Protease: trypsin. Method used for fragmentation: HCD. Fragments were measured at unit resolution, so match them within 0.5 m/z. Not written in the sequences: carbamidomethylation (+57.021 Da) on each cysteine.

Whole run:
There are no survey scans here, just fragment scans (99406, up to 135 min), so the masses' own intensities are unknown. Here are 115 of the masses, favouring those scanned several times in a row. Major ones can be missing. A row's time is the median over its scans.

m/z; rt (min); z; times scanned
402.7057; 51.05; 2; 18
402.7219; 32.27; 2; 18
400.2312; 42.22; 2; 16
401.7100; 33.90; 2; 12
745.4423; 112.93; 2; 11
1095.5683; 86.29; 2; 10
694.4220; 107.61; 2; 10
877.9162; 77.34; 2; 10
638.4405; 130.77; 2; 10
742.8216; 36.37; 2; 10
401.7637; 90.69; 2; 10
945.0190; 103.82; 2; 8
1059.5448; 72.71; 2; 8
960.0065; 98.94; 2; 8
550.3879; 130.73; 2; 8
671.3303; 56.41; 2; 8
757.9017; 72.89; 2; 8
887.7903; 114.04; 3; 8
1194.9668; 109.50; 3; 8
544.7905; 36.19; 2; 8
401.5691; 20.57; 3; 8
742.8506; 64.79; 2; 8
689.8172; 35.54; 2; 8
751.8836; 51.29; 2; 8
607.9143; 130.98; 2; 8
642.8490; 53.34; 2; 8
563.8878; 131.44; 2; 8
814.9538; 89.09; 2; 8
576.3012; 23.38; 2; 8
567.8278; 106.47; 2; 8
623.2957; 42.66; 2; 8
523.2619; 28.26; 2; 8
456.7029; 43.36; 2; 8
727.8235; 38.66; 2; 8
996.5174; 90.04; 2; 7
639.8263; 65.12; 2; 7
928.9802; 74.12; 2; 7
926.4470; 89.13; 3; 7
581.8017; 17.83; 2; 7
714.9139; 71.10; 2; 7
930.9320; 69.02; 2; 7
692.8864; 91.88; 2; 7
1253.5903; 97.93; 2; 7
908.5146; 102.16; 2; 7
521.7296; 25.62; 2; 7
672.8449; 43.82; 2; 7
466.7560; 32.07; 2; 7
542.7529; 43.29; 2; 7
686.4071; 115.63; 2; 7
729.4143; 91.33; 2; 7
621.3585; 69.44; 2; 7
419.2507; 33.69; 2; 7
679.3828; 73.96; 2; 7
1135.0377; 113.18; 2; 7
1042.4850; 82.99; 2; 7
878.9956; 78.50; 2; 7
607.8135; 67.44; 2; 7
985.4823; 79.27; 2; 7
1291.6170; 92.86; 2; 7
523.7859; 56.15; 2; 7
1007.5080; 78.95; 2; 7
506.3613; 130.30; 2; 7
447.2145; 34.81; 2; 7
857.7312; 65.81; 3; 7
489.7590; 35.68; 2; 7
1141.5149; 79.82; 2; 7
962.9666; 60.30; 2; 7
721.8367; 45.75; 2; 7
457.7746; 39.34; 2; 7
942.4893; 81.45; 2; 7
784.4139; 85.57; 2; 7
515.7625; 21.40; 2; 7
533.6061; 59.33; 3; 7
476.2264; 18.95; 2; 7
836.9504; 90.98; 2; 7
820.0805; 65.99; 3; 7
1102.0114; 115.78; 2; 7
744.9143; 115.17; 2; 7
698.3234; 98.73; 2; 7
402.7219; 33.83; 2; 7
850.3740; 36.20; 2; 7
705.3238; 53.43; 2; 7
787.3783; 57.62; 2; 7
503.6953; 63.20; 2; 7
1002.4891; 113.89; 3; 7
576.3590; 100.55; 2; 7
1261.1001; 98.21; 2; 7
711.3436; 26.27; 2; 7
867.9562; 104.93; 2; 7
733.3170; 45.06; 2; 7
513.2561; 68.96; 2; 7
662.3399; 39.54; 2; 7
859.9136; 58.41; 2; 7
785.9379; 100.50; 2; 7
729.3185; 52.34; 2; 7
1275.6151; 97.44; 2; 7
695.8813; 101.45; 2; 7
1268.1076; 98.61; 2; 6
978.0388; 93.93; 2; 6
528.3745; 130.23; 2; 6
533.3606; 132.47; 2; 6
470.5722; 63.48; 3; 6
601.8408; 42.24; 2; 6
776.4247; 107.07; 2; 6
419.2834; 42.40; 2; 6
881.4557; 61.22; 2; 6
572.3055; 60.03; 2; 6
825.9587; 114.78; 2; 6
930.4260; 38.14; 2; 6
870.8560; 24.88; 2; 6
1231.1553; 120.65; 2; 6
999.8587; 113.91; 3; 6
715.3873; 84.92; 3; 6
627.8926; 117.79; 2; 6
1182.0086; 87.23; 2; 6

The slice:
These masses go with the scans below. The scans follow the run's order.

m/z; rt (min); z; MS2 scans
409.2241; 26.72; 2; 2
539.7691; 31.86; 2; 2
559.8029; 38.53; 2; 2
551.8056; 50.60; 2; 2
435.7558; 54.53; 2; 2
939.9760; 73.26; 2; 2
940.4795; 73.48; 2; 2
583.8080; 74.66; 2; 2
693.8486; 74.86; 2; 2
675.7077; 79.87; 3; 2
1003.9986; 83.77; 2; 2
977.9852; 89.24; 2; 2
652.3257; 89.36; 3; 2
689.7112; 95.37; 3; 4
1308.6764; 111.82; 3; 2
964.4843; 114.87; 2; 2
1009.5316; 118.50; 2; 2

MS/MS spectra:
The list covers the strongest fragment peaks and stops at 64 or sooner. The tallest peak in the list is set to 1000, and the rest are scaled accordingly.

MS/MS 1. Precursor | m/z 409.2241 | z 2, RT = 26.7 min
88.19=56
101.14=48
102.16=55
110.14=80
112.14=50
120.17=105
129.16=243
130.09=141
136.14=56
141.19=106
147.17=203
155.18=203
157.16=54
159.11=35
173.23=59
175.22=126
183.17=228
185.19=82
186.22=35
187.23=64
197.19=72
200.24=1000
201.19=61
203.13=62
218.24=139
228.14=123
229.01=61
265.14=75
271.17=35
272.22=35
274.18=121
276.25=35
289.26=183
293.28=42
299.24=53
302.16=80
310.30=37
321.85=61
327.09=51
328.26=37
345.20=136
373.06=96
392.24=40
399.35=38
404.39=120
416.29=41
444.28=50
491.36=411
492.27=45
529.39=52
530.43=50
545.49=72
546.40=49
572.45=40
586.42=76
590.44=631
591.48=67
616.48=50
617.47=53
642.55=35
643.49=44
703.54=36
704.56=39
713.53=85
Likeliest peptide: NIVSDAAK
Match probability: 0.99
Assigned peaks:
m/z 129.16: y1-H2O
m/z 147.17: y1
m/z 200.24: a2
m/z 218.24: y2
m/z 228.14: b2
m/z 272.22: y3-NH3
m/z 289.26: y3
m/z 299.24: a3
m/z 310.30: b3-NH3
m/z 404.39: y4
m/z 491.36: y5
m/z 492.27: y5 isotope
m/z 529.39: b5
m/z 590.44: y6
m/z 591.48: y6 isotope
m/z 703.54: y7

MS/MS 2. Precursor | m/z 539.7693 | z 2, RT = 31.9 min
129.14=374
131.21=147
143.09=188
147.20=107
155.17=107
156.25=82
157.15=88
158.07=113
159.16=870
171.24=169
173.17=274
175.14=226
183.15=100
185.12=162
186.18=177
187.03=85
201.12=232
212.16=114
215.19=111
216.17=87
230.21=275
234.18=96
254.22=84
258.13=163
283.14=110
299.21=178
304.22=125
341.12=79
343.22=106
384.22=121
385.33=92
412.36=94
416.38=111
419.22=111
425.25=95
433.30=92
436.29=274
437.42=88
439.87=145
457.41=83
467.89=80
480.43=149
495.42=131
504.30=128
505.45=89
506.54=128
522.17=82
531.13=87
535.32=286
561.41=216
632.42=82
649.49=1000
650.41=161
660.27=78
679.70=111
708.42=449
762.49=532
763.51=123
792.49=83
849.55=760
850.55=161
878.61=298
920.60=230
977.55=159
Likeliest peptide: TGASINVCTR
Match probability: 0.99
Assigned peaks:
m/z 131.21: a2
m/z 157.15: y1-H2O
m/z 159.16: b2
m/z 175.14: y1
m/z 212.16: b3-H2O
m/z 230.21: b3
m/z 299.21: b4-H2O
m/z 412.36: b5-H2O
m/z 419.22: y3-NH3
m/z 436.29: y3
m/z 437.42: y3 isotope
m/z 531.13: prec-H2O++
m/z 535.32: y4
m/z 649.49: y5
m/z 650.41: y5 isotope
m/z 762.49: y6
m/z 763.51: y6 isotope
m/z 849.55: y7
m/z 850.55: y7 isotope
m/z 920.60: y8
m/z 977.55: y9

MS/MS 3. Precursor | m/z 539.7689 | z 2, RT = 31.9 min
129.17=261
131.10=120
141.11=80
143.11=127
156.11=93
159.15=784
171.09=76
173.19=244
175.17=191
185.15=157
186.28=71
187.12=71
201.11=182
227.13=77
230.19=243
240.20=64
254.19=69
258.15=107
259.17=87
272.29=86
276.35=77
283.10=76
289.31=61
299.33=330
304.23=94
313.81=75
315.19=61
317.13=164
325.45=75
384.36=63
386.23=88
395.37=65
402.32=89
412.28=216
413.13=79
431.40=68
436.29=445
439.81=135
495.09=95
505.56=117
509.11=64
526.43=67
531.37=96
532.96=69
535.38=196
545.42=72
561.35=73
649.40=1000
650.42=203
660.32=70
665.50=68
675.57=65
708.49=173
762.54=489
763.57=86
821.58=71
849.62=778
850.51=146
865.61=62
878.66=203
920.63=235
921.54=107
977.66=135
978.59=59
Same precursor as scan 2 and at about the same time. Shared peaks include scan 2's y1, y3, y4, y5, y6, y7, y8 and y9.
Likeliest peptide: TGASINVCTR
Match probability: 0.99
Assigned peaks:
m/z 131.10: a2
m/z 141.11: b2-H2O
m/z 159.15: b2
m/z 175.17: y1
m/z 230.19: b3
m/z 258.15: y2-H2O
m/z 276.35: y2
m/z 289.31: a4
m/z 299.33: b4-H2O
m/z 317.13: b4
m/z 325.45: y5++
m/z 402.32: a5
m/z 412.28: b5-H2O
m/z 413.13: b5-H2O isotope
m/z 436.29: y3
m/z 526.43: b6-H2O
m/z 535.38: y4
m/z 649.40: y5
m/z 650.42: y5 isotope
m/z 762.54: y6
m/z 763.57: y6 isotope
m/z 849.62: y7
m/z 850.51: y7 isotope
m/z 920.63: y8
m/z 921.54: y8 isotope
m/z 977.66: y9
m/z 978.59: y9 isotope

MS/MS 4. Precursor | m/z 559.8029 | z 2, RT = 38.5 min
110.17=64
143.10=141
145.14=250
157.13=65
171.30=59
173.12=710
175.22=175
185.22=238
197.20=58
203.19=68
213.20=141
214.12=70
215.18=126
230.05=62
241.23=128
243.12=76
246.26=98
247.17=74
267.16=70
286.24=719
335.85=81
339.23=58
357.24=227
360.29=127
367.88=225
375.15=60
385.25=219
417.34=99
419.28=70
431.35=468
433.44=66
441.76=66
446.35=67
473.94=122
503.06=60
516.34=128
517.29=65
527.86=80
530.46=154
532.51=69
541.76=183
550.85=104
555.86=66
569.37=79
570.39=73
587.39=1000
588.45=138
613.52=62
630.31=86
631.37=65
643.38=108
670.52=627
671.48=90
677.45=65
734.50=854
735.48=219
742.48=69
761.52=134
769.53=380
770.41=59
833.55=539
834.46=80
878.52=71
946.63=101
Likeliest peptide: TALVM[Oxidation]GVANAR
Match probability: 0.99
Assigned peaks:
m/z 145.14: a2
m/z 157.13: y1-H2O
m/z 173.12: b2
m/z 175.22: y1
m/z 246.26: y2
m/z 286.24: b3
m/z 357.24: a4
m/z 360.29: y3
m/z 367.88: y7++
m/z 385.25: b4
m/z 417.34: y8++
m/z 431.35: y4
m/z 473.94: y9++
m/z 530.46: y5
m/z 532.51: b5
m/z 550.85: prec-H2O++
m/z 569.37: y6-H2O
m/z 587.39: y6
m/z 588.45: y6 isotope
m/z 670.52: b7-H2O
m/z 671.48: b7-H2O isotope
m/z 734.50: y7
m/z 735.48: y7 isotope
m/z 742.48: b8-NH3
m/z 833.55: y8
m/z 834.46: y8 isotope
m/z 946.63: y9

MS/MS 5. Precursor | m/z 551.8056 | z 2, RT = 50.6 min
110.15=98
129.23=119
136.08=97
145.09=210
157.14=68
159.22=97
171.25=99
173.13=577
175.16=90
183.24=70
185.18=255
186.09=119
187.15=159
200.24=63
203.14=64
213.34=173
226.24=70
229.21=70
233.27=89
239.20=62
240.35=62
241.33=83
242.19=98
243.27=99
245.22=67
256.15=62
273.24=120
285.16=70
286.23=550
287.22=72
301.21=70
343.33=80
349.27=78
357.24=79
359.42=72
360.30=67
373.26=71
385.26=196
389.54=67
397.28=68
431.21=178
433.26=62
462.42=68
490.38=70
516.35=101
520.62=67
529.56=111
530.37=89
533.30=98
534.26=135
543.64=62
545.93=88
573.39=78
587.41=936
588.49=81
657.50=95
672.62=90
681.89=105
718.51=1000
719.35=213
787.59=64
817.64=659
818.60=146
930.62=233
Compared with scan 4, this peptide measures about 15.99 Da lighter. Recurring here: scan 4's b2, b3, b4, y1, y3, y4, y5 and y6. Moved by the same mass: scan 4's b5 to 516.35, y7 to 718.51, y8 to 817.64, y9 to 930.62.
Likeliest peptide: TALVMGVANAR
Match probability: 0.99
Assigned peaks:
m/z 145.09: a2
m/z 157.14: y1-H2O
m/z 173.13: b2
m/z 175.16: y1
m/z 229.21: y2-NH3
m/z 286.23: b3
m/z 343.33: y3-NH3
m/z 357.24: a4
m/z 360.30: y3
m/z 385.26: b4
m/z 431.21: y4
m/z 516.35: b5
m/z 530.37: y5
m/z 573.39: b6
m/z 587.41: y6
m/z 588.49: y6 isotope
m/z 718.51: y7
m/z 719.35: y7 isotope
m/z 817.64: y8
m/z 818.60: y8 isotope
m/z 930.62: y9

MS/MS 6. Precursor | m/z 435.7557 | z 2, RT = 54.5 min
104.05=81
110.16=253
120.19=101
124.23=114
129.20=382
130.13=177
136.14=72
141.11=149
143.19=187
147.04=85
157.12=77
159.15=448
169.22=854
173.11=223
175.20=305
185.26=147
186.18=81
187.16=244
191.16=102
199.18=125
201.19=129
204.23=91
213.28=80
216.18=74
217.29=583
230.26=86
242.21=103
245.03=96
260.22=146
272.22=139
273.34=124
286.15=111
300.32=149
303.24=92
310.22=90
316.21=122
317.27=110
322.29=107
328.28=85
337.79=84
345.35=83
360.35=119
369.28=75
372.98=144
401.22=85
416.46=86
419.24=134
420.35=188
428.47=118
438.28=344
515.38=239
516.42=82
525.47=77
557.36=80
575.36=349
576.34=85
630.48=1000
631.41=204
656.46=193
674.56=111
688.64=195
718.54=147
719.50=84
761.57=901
Likeliest peptide: not identified

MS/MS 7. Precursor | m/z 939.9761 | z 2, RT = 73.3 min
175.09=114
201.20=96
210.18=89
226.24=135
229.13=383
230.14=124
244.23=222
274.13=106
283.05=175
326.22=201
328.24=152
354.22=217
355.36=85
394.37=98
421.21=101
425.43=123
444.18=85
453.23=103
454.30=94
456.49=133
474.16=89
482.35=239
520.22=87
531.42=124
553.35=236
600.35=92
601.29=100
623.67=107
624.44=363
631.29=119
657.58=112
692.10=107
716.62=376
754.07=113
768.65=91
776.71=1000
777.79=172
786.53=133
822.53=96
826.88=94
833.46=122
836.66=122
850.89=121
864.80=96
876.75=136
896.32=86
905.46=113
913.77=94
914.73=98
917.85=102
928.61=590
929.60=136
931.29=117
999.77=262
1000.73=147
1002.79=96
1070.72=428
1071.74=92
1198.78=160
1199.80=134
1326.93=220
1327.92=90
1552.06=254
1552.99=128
Likeliest peptide: VEVPGAGAQAAPDWQLNR
Match probability: 0.99
Assigned peaks:
m/z 175.09: y1
m/z 201.20: a2
m/z 229.13: b2
m/z 328.24: b3
m/z 425.43: b4
m/z 482.35: b5
m/z 553.35: b6
m/z 716.62: y5
m/z 776.71: y15++
m/z 928.61: y7
m/z 929.60: y7 isotope
m/z 931.29: prec-H2O++
m/z 999.77: y8
m/z 1000.73: y8 isotope
m/z 1070.72: y9
m/z 1071.74: y9 isotope
m/z 1198.78: y10
m/z 1199.80: y10 isotope
m/z 1326.93: y12
m/z 1327.92: y12 isotope
m/z 1552.06: y15
m/z 1552.99: y15 isotope

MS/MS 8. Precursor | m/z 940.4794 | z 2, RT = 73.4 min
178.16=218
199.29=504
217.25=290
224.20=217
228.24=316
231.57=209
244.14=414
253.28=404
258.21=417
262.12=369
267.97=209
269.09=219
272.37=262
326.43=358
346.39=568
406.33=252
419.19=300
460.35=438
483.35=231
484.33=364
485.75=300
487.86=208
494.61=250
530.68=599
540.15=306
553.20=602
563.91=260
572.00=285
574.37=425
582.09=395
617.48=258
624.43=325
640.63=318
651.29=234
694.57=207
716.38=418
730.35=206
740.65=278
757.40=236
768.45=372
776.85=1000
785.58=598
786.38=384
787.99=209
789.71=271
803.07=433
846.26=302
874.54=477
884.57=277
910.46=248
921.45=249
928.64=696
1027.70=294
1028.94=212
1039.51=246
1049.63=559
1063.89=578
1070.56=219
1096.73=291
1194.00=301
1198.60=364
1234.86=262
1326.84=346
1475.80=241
Likeliest peptide: VEVPGAGAQAAPDWQLNR as its M+1 isotope
Match probability: 0.70
Assigned peaks:
m/z 553.20: b6
m/z 716.38: y5
m/z 776.85: y15++
m/z 910.46: y7-H2O
m/z 928.64: y7
m/z 1070.56: y9
m/z 1198.60: y10
m/z 1326.84: y12

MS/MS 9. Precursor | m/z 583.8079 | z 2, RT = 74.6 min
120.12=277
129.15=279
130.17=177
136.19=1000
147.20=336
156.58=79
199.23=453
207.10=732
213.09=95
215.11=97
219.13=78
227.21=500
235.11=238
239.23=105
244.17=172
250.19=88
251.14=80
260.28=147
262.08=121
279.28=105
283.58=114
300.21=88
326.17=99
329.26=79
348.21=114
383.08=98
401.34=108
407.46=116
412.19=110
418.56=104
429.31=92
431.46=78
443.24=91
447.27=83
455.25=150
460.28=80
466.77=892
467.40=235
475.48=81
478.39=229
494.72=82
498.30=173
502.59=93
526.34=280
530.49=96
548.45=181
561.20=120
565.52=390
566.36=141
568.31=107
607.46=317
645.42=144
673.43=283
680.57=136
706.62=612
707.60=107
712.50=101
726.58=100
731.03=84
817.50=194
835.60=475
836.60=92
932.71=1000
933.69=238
Likeliest peptide: YAPEVEAFIK
Match probability: 0.99
Assigned peaks:
m/z 120.12: immonium F
m/z 147.20: y1
m/z 207.10: a2
m/z 235.11: b2
m/z 260.28: y2
m/z 407.46: y3
m/z 418.56: y7++
m/z 443.24: b4-H2O
m/z 460.28: y4-H2O
m/z 466.77: y8++
m/z 478.39: y4
m/z 502.59: y9++
m/z 607.46: y5
m/z 706.62: y6
m/z 707.60: y6 isotope
m/z 835.60: y7
m/z 836.60: y7 isotope
m/z 932.71: y8
m/z 933.69: y8 isotope

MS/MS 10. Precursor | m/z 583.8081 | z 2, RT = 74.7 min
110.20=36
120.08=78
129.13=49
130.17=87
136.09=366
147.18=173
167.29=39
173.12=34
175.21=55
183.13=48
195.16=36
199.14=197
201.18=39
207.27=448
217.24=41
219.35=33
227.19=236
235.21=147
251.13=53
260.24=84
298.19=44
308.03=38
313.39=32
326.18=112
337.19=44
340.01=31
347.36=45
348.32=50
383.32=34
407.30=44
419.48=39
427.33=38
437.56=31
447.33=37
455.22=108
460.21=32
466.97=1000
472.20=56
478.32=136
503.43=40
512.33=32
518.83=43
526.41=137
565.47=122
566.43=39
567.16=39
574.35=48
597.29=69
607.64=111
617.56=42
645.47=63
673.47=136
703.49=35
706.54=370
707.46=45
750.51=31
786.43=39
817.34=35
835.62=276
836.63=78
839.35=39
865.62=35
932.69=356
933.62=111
The same precursor as scan 9 and at about the same time. Shared peaks include scan 9's y2, y3, y4, y5, y6, y7, y8 and y8++.
Likeliest peptide: YAPEVEAFIK
Match probability: 0.99
Assigned peaks:
m/z 120.08: immonium F
m/z 129.13: y1-H2O
m/z 130.17: y1-NH3
m/z 147.18: y1
m/z 207.27: a2
m/z 217.24: b2-H2O
m/z 235.21: b2
m/z 260.24: y2
m/z 407.30: y3
m/z 466.97: y8++
m/z 478.32: y4
m/z 607.64: y5
m/z 706.54: y6
m/z 707.46: y6 isotope
m/z 835.62: y7
m/z 836.63: y7 isotope
m/z 932.69: y8
m/z 933.62: y8 isotope

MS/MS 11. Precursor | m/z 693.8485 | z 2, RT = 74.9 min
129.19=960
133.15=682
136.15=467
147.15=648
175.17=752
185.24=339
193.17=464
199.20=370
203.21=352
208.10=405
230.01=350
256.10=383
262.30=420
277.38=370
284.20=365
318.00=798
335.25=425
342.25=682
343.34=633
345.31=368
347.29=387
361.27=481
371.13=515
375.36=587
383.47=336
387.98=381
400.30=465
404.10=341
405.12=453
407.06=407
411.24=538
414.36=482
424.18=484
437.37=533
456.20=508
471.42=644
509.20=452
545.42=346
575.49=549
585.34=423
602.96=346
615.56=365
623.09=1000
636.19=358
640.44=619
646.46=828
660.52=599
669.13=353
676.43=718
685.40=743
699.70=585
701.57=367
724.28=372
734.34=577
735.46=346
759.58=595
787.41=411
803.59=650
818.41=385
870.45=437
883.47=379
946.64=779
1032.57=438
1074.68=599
Likeliest peptide: GPGTEWIAAEVEK
Match probability: 0.90
Assigned peaks:
m/z 129.19: y1-H2O
m/z 147.15: y1
m/z 375.36: y3
m/z 575.49: y5
m/z 646.46: y6
m/z 759.58: y7
m/z 883.47: b9
m/z 1074.68: y9

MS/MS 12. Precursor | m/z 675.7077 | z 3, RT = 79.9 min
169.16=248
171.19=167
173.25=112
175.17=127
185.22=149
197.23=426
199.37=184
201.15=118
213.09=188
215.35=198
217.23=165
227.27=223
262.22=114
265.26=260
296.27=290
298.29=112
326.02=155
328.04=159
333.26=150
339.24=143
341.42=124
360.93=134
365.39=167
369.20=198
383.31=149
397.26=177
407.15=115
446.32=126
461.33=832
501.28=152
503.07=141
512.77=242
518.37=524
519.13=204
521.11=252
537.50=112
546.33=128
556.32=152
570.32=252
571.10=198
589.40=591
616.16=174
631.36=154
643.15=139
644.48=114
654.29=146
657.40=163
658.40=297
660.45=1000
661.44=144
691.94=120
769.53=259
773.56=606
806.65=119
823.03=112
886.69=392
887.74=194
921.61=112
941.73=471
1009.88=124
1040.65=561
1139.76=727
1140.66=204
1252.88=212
Likeliest peptide: TEQTRPLDVVILAAGQGTR
Match probability: 0.99
Assigned peaks:
m/z 175.17: y1
m/z 333.26: y3
m/z 461.33: y4
m/z 518.37: y5
m/z 521.11: b9++
m/z 570.32: b10++
m/z 589.40: y6
m/z 660.45: y7
m/z 661.44: y7 isotope
m/z 773.56: y8
m/z 886.69: y9
m/z 887.74: y9 isotope
m/z 941.73: b8
m/z 1040.65: b9
m/z 1139.76: b10
m/z 1140.66: b10 isotope
m/z 1252.88: b11

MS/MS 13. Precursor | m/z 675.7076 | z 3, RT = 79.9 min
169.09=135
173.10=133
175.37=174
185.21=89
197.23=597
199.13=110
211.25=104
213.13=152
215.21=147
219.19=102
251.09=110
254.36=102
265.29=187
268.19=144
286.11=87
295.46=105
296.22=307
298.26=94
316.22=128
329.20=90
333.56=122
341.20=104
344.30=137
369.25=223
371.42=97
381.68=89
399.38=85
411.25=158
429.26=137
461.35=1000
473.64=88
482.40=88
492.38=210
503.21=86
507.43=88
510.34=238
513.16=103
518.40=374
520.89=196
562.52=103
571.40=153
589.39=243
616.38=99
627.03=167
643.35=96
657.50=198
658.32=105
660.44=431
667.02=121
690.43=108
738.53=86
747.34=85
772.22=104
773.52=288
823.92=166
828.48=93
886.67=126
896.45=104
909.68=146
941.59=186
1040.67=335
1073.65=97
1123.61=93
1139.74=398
The same precursor as scan 12 and at about the same time. The peaks in common include scan 12's b10, y1, y4, y5, y6, y7, y8 and y9.
Likeliest peptide: TEQTRPLDVVILAAGQGTR
Match probability: 0.99
Assigned peaks:
m/z 175.37: y1
m/z 295.46: y6++
m/z 461.35: y4
m/z 518.40: y5
m/z 520.89: b9++
m/z 571.40: y6-H2O
m/z 589.39: y6
m/z 616.38: b5
m/z 627.03: b11++
m/z 660.44: y7
m/z 773.52: y8
m/z 886.67: y9
m/z 941.59: b8
m/z 1040.67: b9
m/z 1139.74: b10

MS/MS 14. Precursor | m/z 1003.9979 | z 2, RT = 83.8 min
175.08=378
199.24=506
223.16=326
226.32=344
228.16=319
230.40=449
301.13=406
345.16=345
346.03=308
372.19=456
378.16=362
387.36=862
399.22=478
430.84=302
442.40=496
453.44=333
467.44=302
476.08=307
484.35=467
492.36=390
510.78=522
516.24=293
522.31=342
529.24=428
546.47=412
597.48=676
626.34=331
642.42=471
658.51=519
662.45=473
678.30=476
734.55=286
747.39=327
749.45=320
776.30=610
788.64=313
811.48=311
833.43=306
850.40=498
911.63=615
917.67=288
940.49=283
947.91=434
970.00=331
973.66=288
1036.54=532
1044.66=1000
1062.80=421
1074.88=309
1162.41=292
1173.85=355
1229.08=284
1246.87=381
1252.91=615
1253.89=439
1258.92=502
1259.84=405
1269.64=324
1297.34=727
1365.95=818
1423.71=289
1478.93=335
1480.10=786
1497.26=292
Likeliest peptide: IPCSALLSSDITASVNCAK
Match probability: 0.99
Assigned peaks:
m/z 378.16: y3
m/z 492.36: y4
m/z 529.24: b5
m/z 642.42: b6
m/z 678.30: y6
m/z 749.45: y7
m/z 850.40: y8
m/z 947.91: y18++
m/z 1044.66: b10
m/z 1252.91: y12
m/z 1253.89: y12 isotope
m/z 1258.92: b12
m/z 1259.84: b12 isotope
m/z 1365.95: y13
m/z 1478.93: y14

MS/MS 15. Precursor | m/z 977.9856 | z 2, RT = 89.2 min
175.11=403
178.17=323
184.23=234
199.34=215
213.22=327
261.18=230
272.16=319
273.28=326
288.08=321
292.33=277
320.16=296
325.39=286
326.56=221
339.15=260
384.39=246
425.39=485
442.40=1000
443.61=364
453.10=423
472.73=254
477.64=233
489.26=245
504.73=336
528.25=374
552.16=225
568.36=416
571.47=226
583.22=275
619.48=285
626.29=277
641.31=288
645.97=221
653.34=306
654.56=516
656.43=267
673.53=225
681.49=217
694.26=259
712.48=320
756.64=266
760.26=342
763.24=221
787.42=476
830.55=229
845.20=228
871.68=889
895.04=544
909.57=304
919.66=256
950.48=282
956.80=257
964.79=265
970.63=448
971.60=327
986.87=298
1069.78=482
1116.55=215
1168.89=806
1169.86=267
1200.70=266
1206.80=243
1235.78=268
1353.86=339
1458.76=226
Likeliest peptide: NDEQNWVVVDASGVPLGR
Match probability: 0.90
Assigned peaks:
m/z 175.11: y1
m/z 213.22: b2-NH3
m/z 442.40: y4
m/z 583.22: b5-H2O
m/z 756.64: y8
m/z 787.42: b6
m/z 871.68: y9
m/z 970.63: y10
m/z 971.60: y10 isotope
m/z 1069.78: y11
m/z 1168.89: y12
m/z 1169.86: y12 isotope

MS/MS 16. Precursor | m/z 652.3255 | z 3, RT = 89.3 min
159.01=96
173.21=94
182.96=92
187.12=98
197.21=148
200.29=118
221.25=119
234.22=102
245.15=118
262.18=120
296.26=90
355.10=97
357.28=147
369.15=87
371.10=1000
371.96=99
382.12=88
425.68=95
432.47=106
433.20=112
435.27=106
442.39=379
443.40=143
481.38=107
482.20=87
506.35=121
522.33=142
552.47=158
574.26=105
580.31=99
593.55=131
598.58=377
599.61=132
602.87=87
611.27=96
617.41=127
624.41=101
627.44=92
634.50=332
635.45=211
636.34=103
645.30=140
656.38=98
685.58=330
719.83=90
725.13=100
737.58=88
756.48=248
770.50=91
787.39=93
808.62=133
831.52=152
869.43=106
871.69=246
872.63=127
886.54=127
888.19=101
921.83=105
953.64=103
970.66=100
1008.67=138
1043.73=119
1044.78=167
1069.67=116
The same neutral mass as scan 15, in a different charge state and at about the same time. Shared peaks include that scan's b6, y4, y8, y9, y10 and y11.
Likeliest peptide: NDEQNWVVVDASGVPLGR
Match probability: 0.99
Assigned peaks:
m/z 442.39: y4
m/z 443.40: y4 isotope
m/z 598.58: y6
m/z 599.61: y6 isotope
m/z 685.58: y7
m/z 756.48: y8
m/z 770.50: b6-NH3
m/z 787.39: b6
m/z 871.69: y9
m/z 872.63: y9 isotope
m/z 886.54: b7
m/z 970.66: y10
m/z 1069.67: y11

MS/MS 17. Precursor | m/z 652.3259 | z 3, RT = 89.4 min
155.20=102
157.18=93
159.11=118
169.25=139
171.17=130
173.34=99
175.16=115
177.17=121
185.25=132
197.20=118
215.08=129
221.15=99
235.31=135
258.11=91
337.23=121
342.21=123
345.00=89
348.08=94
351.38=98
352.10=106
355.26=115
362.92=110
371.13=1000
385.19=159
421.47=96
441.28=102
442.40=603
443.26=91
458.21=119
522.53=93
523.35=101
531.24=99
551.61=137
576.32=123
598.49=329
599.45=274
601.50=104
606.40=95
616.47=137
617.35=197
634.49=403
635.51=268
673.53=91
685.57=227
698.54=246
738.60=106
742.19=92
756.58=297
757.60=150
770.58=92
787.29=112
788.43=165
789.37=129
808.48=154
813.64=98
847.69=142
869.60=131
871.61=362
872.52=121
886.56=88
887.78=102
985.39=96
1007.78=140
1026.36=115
The same neutral mass as scan 15, at another charge and at about the same time. Shared peaks include that scan's y1, y4, y8 and y9.
Likeliest peptide: NDEQNWVVVDASGVPLGR
Match probability: 0.99
Assigned peaks:
m/z 157.18: y1-H2O
m/z 159.11: immonium W
m/z 173.34: y3++
m/z 175.16: y1
m/z 342.21: b3-NH3
m/z 442.40: y4
m/z 443.26: y4 isotope
m/z 598.49: y6
m/z 685.57: y7
m/z 756.58: y8
m/z 871.61: y9
m/z 872.52: y9 isotope
m/z 886.56: b7

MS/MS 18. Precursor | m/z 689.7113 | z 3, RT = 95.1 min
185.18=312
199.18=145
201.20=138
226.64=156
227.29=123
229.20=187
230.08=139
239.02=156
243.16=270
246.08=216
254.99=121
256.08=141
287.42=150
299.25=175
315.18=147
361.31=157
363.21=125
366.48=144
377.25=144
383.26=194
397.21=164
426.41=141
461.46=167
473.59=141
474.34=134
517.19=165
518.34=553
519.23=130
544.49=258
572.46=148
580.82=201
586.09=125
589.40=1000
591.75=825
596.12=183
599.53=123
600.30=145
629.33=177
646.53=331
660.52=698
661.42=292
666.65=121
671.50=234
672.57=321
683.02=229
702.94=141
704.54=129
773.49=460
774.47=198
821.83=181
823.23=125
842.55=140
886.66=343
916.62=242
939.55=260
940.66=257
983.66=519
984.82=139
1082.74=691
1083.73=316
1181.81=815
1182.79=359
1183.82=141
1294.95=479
Relative to scan 12, this peptide measures about 42.01 Da heavier. Recurring here: that scan's y4, y5, y6, y7, y8 and y9. Moved by the same mass, divided by the ion's charge: scan 12's b8 to 983.66, b9 to 1082.74, b10 to 1181.81, b10++ to 591.75, b11 to 1294.95.
Likeliest peptide: [Acetyl]-TEQTRPLDVVILAAGQGTR
Match probability: 0.99
Assigned peaks:
m/z 383.26: b3-H2O
m/z 461.46: y4
m/z 518.34: y5
m/z 519.23: y5 isotope
m/z 572.46: y6-NH3
m/z 589.40: y6
m/z 591.75: b10++
m/z 660.52: y7
m/z 661.42: y7 isotope
m/z 704.54: b12++
m/z 773.49: y8
m/z 774.47: y8 isotope
m/z 886.66: y9
m/z 983.66: b8
m/z 984.82: b8 isotope
m/z 1082.74: b9
m/z 1083.73: b9 isotope
m/z 1181.81: b10
m/z 1182.79: b10 isotope
m/z 1294.95: b11

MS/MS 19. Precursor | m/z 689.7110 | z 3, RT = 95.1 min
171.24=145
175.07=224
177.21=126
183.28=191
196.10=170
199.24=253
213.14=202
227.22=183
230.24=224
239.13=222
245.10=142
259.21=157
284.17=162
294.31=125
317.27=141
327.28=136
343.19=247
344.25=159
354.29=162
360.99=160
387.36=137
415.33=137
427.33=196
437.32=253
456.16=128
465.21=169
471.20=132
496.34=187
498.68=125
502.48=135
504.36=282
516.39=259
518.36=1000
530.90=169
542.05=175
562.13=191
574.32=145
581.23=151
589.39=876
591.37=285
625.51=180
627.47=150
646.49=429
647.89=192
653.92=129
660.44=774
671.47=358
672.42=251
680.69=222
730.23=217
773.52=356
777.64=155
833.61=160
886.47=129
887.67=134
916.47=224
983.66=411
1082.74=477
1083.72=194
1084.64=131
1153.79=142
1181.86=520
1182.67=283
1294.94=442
The same precursor as scan 18 and at about the same time. Recurring here: scan 18's b9, b10, b11, y5, y6, y7, y8 and y9.
Likeliest peptide: [Acetyl]-TEQTRPLDVVILAAGQGTR
Match probability: 0.99
Assigned peaks:
m/z 175.07: y1
m/z 259.21: y2-NH3
m/z 387.36: y8++
m/z 502.48: b4
m/z 518.36: y5
m/z 542.05: b9++
m/z 589.39: y6
m/z 660.44: y7
m/z 773.52: y8
m/z 886.47: y9
m/z 887.67: b17-H2O++
m/z 983.66: b8
m/z 1082.74: b9
m/z 1083.72: b9 isotope
m/z 1181.86: b10
m/z 1182.67: b10 isotope
m/z 1294.94: b11

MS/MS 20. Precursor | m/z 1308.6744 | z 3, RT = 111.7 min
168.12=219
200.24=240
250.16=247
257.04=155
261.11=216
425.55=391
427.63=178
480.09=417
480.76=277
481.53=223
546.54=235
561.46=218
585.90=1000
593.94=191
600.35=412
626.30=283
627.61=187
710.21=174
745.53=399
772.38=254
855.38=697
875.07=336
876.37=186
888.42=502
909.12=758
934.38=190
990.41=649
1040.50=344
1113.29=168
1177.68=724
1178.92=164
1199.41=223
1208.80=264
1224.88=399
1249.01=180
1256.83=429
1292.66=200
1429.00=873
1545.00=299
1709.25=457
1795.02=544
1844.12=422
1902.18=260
Likeliest peptide: unknown

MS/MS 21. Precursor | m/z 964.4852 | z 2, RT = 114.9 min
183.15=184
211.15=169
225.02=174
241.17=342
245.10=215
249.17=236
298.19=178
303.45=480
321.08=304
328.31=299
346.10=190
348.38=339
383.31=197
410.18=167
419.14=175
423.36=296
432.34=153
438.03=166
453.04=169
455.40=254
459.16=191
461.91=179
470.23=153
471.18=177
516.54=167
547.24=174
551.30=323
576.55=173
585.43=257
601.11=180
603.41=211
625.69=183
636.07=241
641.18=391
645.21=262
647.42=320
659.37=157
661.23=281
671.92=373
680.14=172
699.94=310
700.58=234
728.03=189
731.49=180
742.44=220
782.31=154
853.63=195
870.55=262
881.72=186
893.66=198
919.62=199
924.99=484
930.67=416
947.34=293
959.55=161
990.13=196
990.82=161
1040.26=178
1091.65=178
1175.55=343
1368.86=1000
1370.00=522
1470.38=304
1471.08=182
Likeliest peptide: EDTLTPIEVAQEIADAGR
Match probability: 0.90
Assigned peaks:
m/z 245.10: b2
m/z 303.45: y3
m/z 328.31: b3-H2O
m/z 346.10: b3
m/z 459.16: b4
m/z 585.43: y6-NH3
m/z 731.49: y7
m/z 742.44: a7
m/z 881.72: b8-H2O
m/z 930.67: y9
m/z 1368.86: y13
m/z 1370.00: y13 isotope

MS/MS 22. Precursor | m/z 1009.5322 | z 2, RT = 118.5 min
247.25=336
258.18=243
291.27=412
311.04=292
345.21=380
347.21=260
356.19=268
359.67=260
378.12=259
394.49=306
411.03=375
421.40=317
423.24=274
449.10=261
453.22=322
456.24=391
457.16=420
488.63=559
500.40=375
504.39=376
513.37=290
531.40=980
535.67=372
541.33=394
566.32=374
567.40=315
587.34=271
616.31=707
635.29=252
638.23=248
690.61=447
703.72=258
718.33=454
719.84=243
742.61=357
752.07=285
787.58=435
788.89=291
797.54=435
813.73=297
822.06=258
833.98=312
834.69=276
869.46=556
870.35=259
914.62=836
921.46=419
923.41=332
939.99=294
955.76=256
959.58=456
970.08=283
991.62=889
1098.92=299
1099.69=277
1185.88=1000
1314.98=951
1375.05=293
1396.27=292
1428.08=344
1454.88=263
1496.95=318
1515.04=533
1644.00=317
Likeliest peptide: FVAGESIESAIQAVQALER
Match probability: 0.99
Assigned peaks:
m/z 247.25: b2
m/z 347.21: a4
m/z 488.63: y4
m/z 504.39: b5
m/z 616.31: y5
m/z 813.73: y15-H2O++
m/z 914.62: y8
m/z 991.62: b10
m/z 1098.92: y10
m/z 1185.88: y11
m/z 1314.98: y12
m/z 1428.08: y13
m/z 1515.04: y14
m/z 1644.00: y15

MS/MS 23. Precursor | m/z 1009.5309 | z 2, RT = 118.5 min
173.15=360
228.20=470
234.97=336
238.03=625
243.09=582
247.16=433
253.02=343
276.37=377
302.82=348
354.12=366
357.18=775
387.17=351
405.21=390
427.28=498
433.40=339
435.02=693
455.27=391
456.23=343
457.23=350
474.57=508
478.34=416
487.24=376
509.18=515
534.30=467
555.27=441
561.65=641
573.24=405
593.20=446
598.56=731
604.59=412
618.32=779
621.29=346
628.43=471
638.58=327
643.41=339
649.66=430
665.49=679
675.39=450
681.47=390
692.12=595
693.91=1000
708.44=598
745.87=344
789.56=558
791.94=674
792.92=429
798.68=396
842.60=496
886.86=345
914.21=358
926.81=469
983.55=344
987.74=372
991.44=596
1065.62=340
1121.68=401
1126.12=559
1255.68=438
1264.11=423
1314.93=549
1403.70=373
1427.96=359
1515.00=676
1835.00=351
Same precursor as scan 22 and at about the same time. The peaks in common include scan 22's b2, b10, y12, y13 and y14.
Likeliest peptide: FVAGESIESAIQAVQALER
Match probability: 0.90
Assigned peaks:
m/z 247.16: b2
m/z 886.86: y17++
m/z 991.44: b10
m/z 1314.93: y12
m/z 1427.96: y13
m/z 1515.00: y14

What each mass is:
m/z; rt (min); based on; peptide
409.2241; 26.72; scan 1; NIVSDAAK
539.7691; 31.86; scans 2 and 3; TGASINVCTR
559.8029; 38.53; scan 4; TALVM[Oxidation]GVANAR
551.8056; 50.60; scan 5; TALVMGVANAR
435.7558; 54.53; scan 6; not assigned
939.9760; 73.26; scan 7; VEVPGAGAQAAPDWQLNR
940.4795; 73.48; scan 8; VEVPGAGAQAAPDWQLNR as its M+1 isotope (uncertain)
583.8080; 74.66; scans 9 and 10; YAPEVEAFIK
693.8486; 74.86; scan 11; GPGTEWIAAEVEK
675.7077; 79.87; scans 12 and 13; TEQTRPLDVVILAAGQGTR
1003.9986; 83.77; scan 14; IPCSALLSSDITASVNCAK
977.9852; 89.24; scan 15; NDEQNWVVVDASGVPLGR
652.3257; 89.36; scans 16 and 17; NDEQNWVVVDASGVPLGR
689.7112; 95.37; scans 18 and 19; [Acetyl]-TEQTRPLDVVILAAGQGTR
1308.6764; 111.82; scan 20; not assigned
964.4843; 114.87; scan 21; EDTLTPIEVAQEIADAGR
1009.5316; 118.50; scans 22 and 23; FVAGESIESAIQAVQALER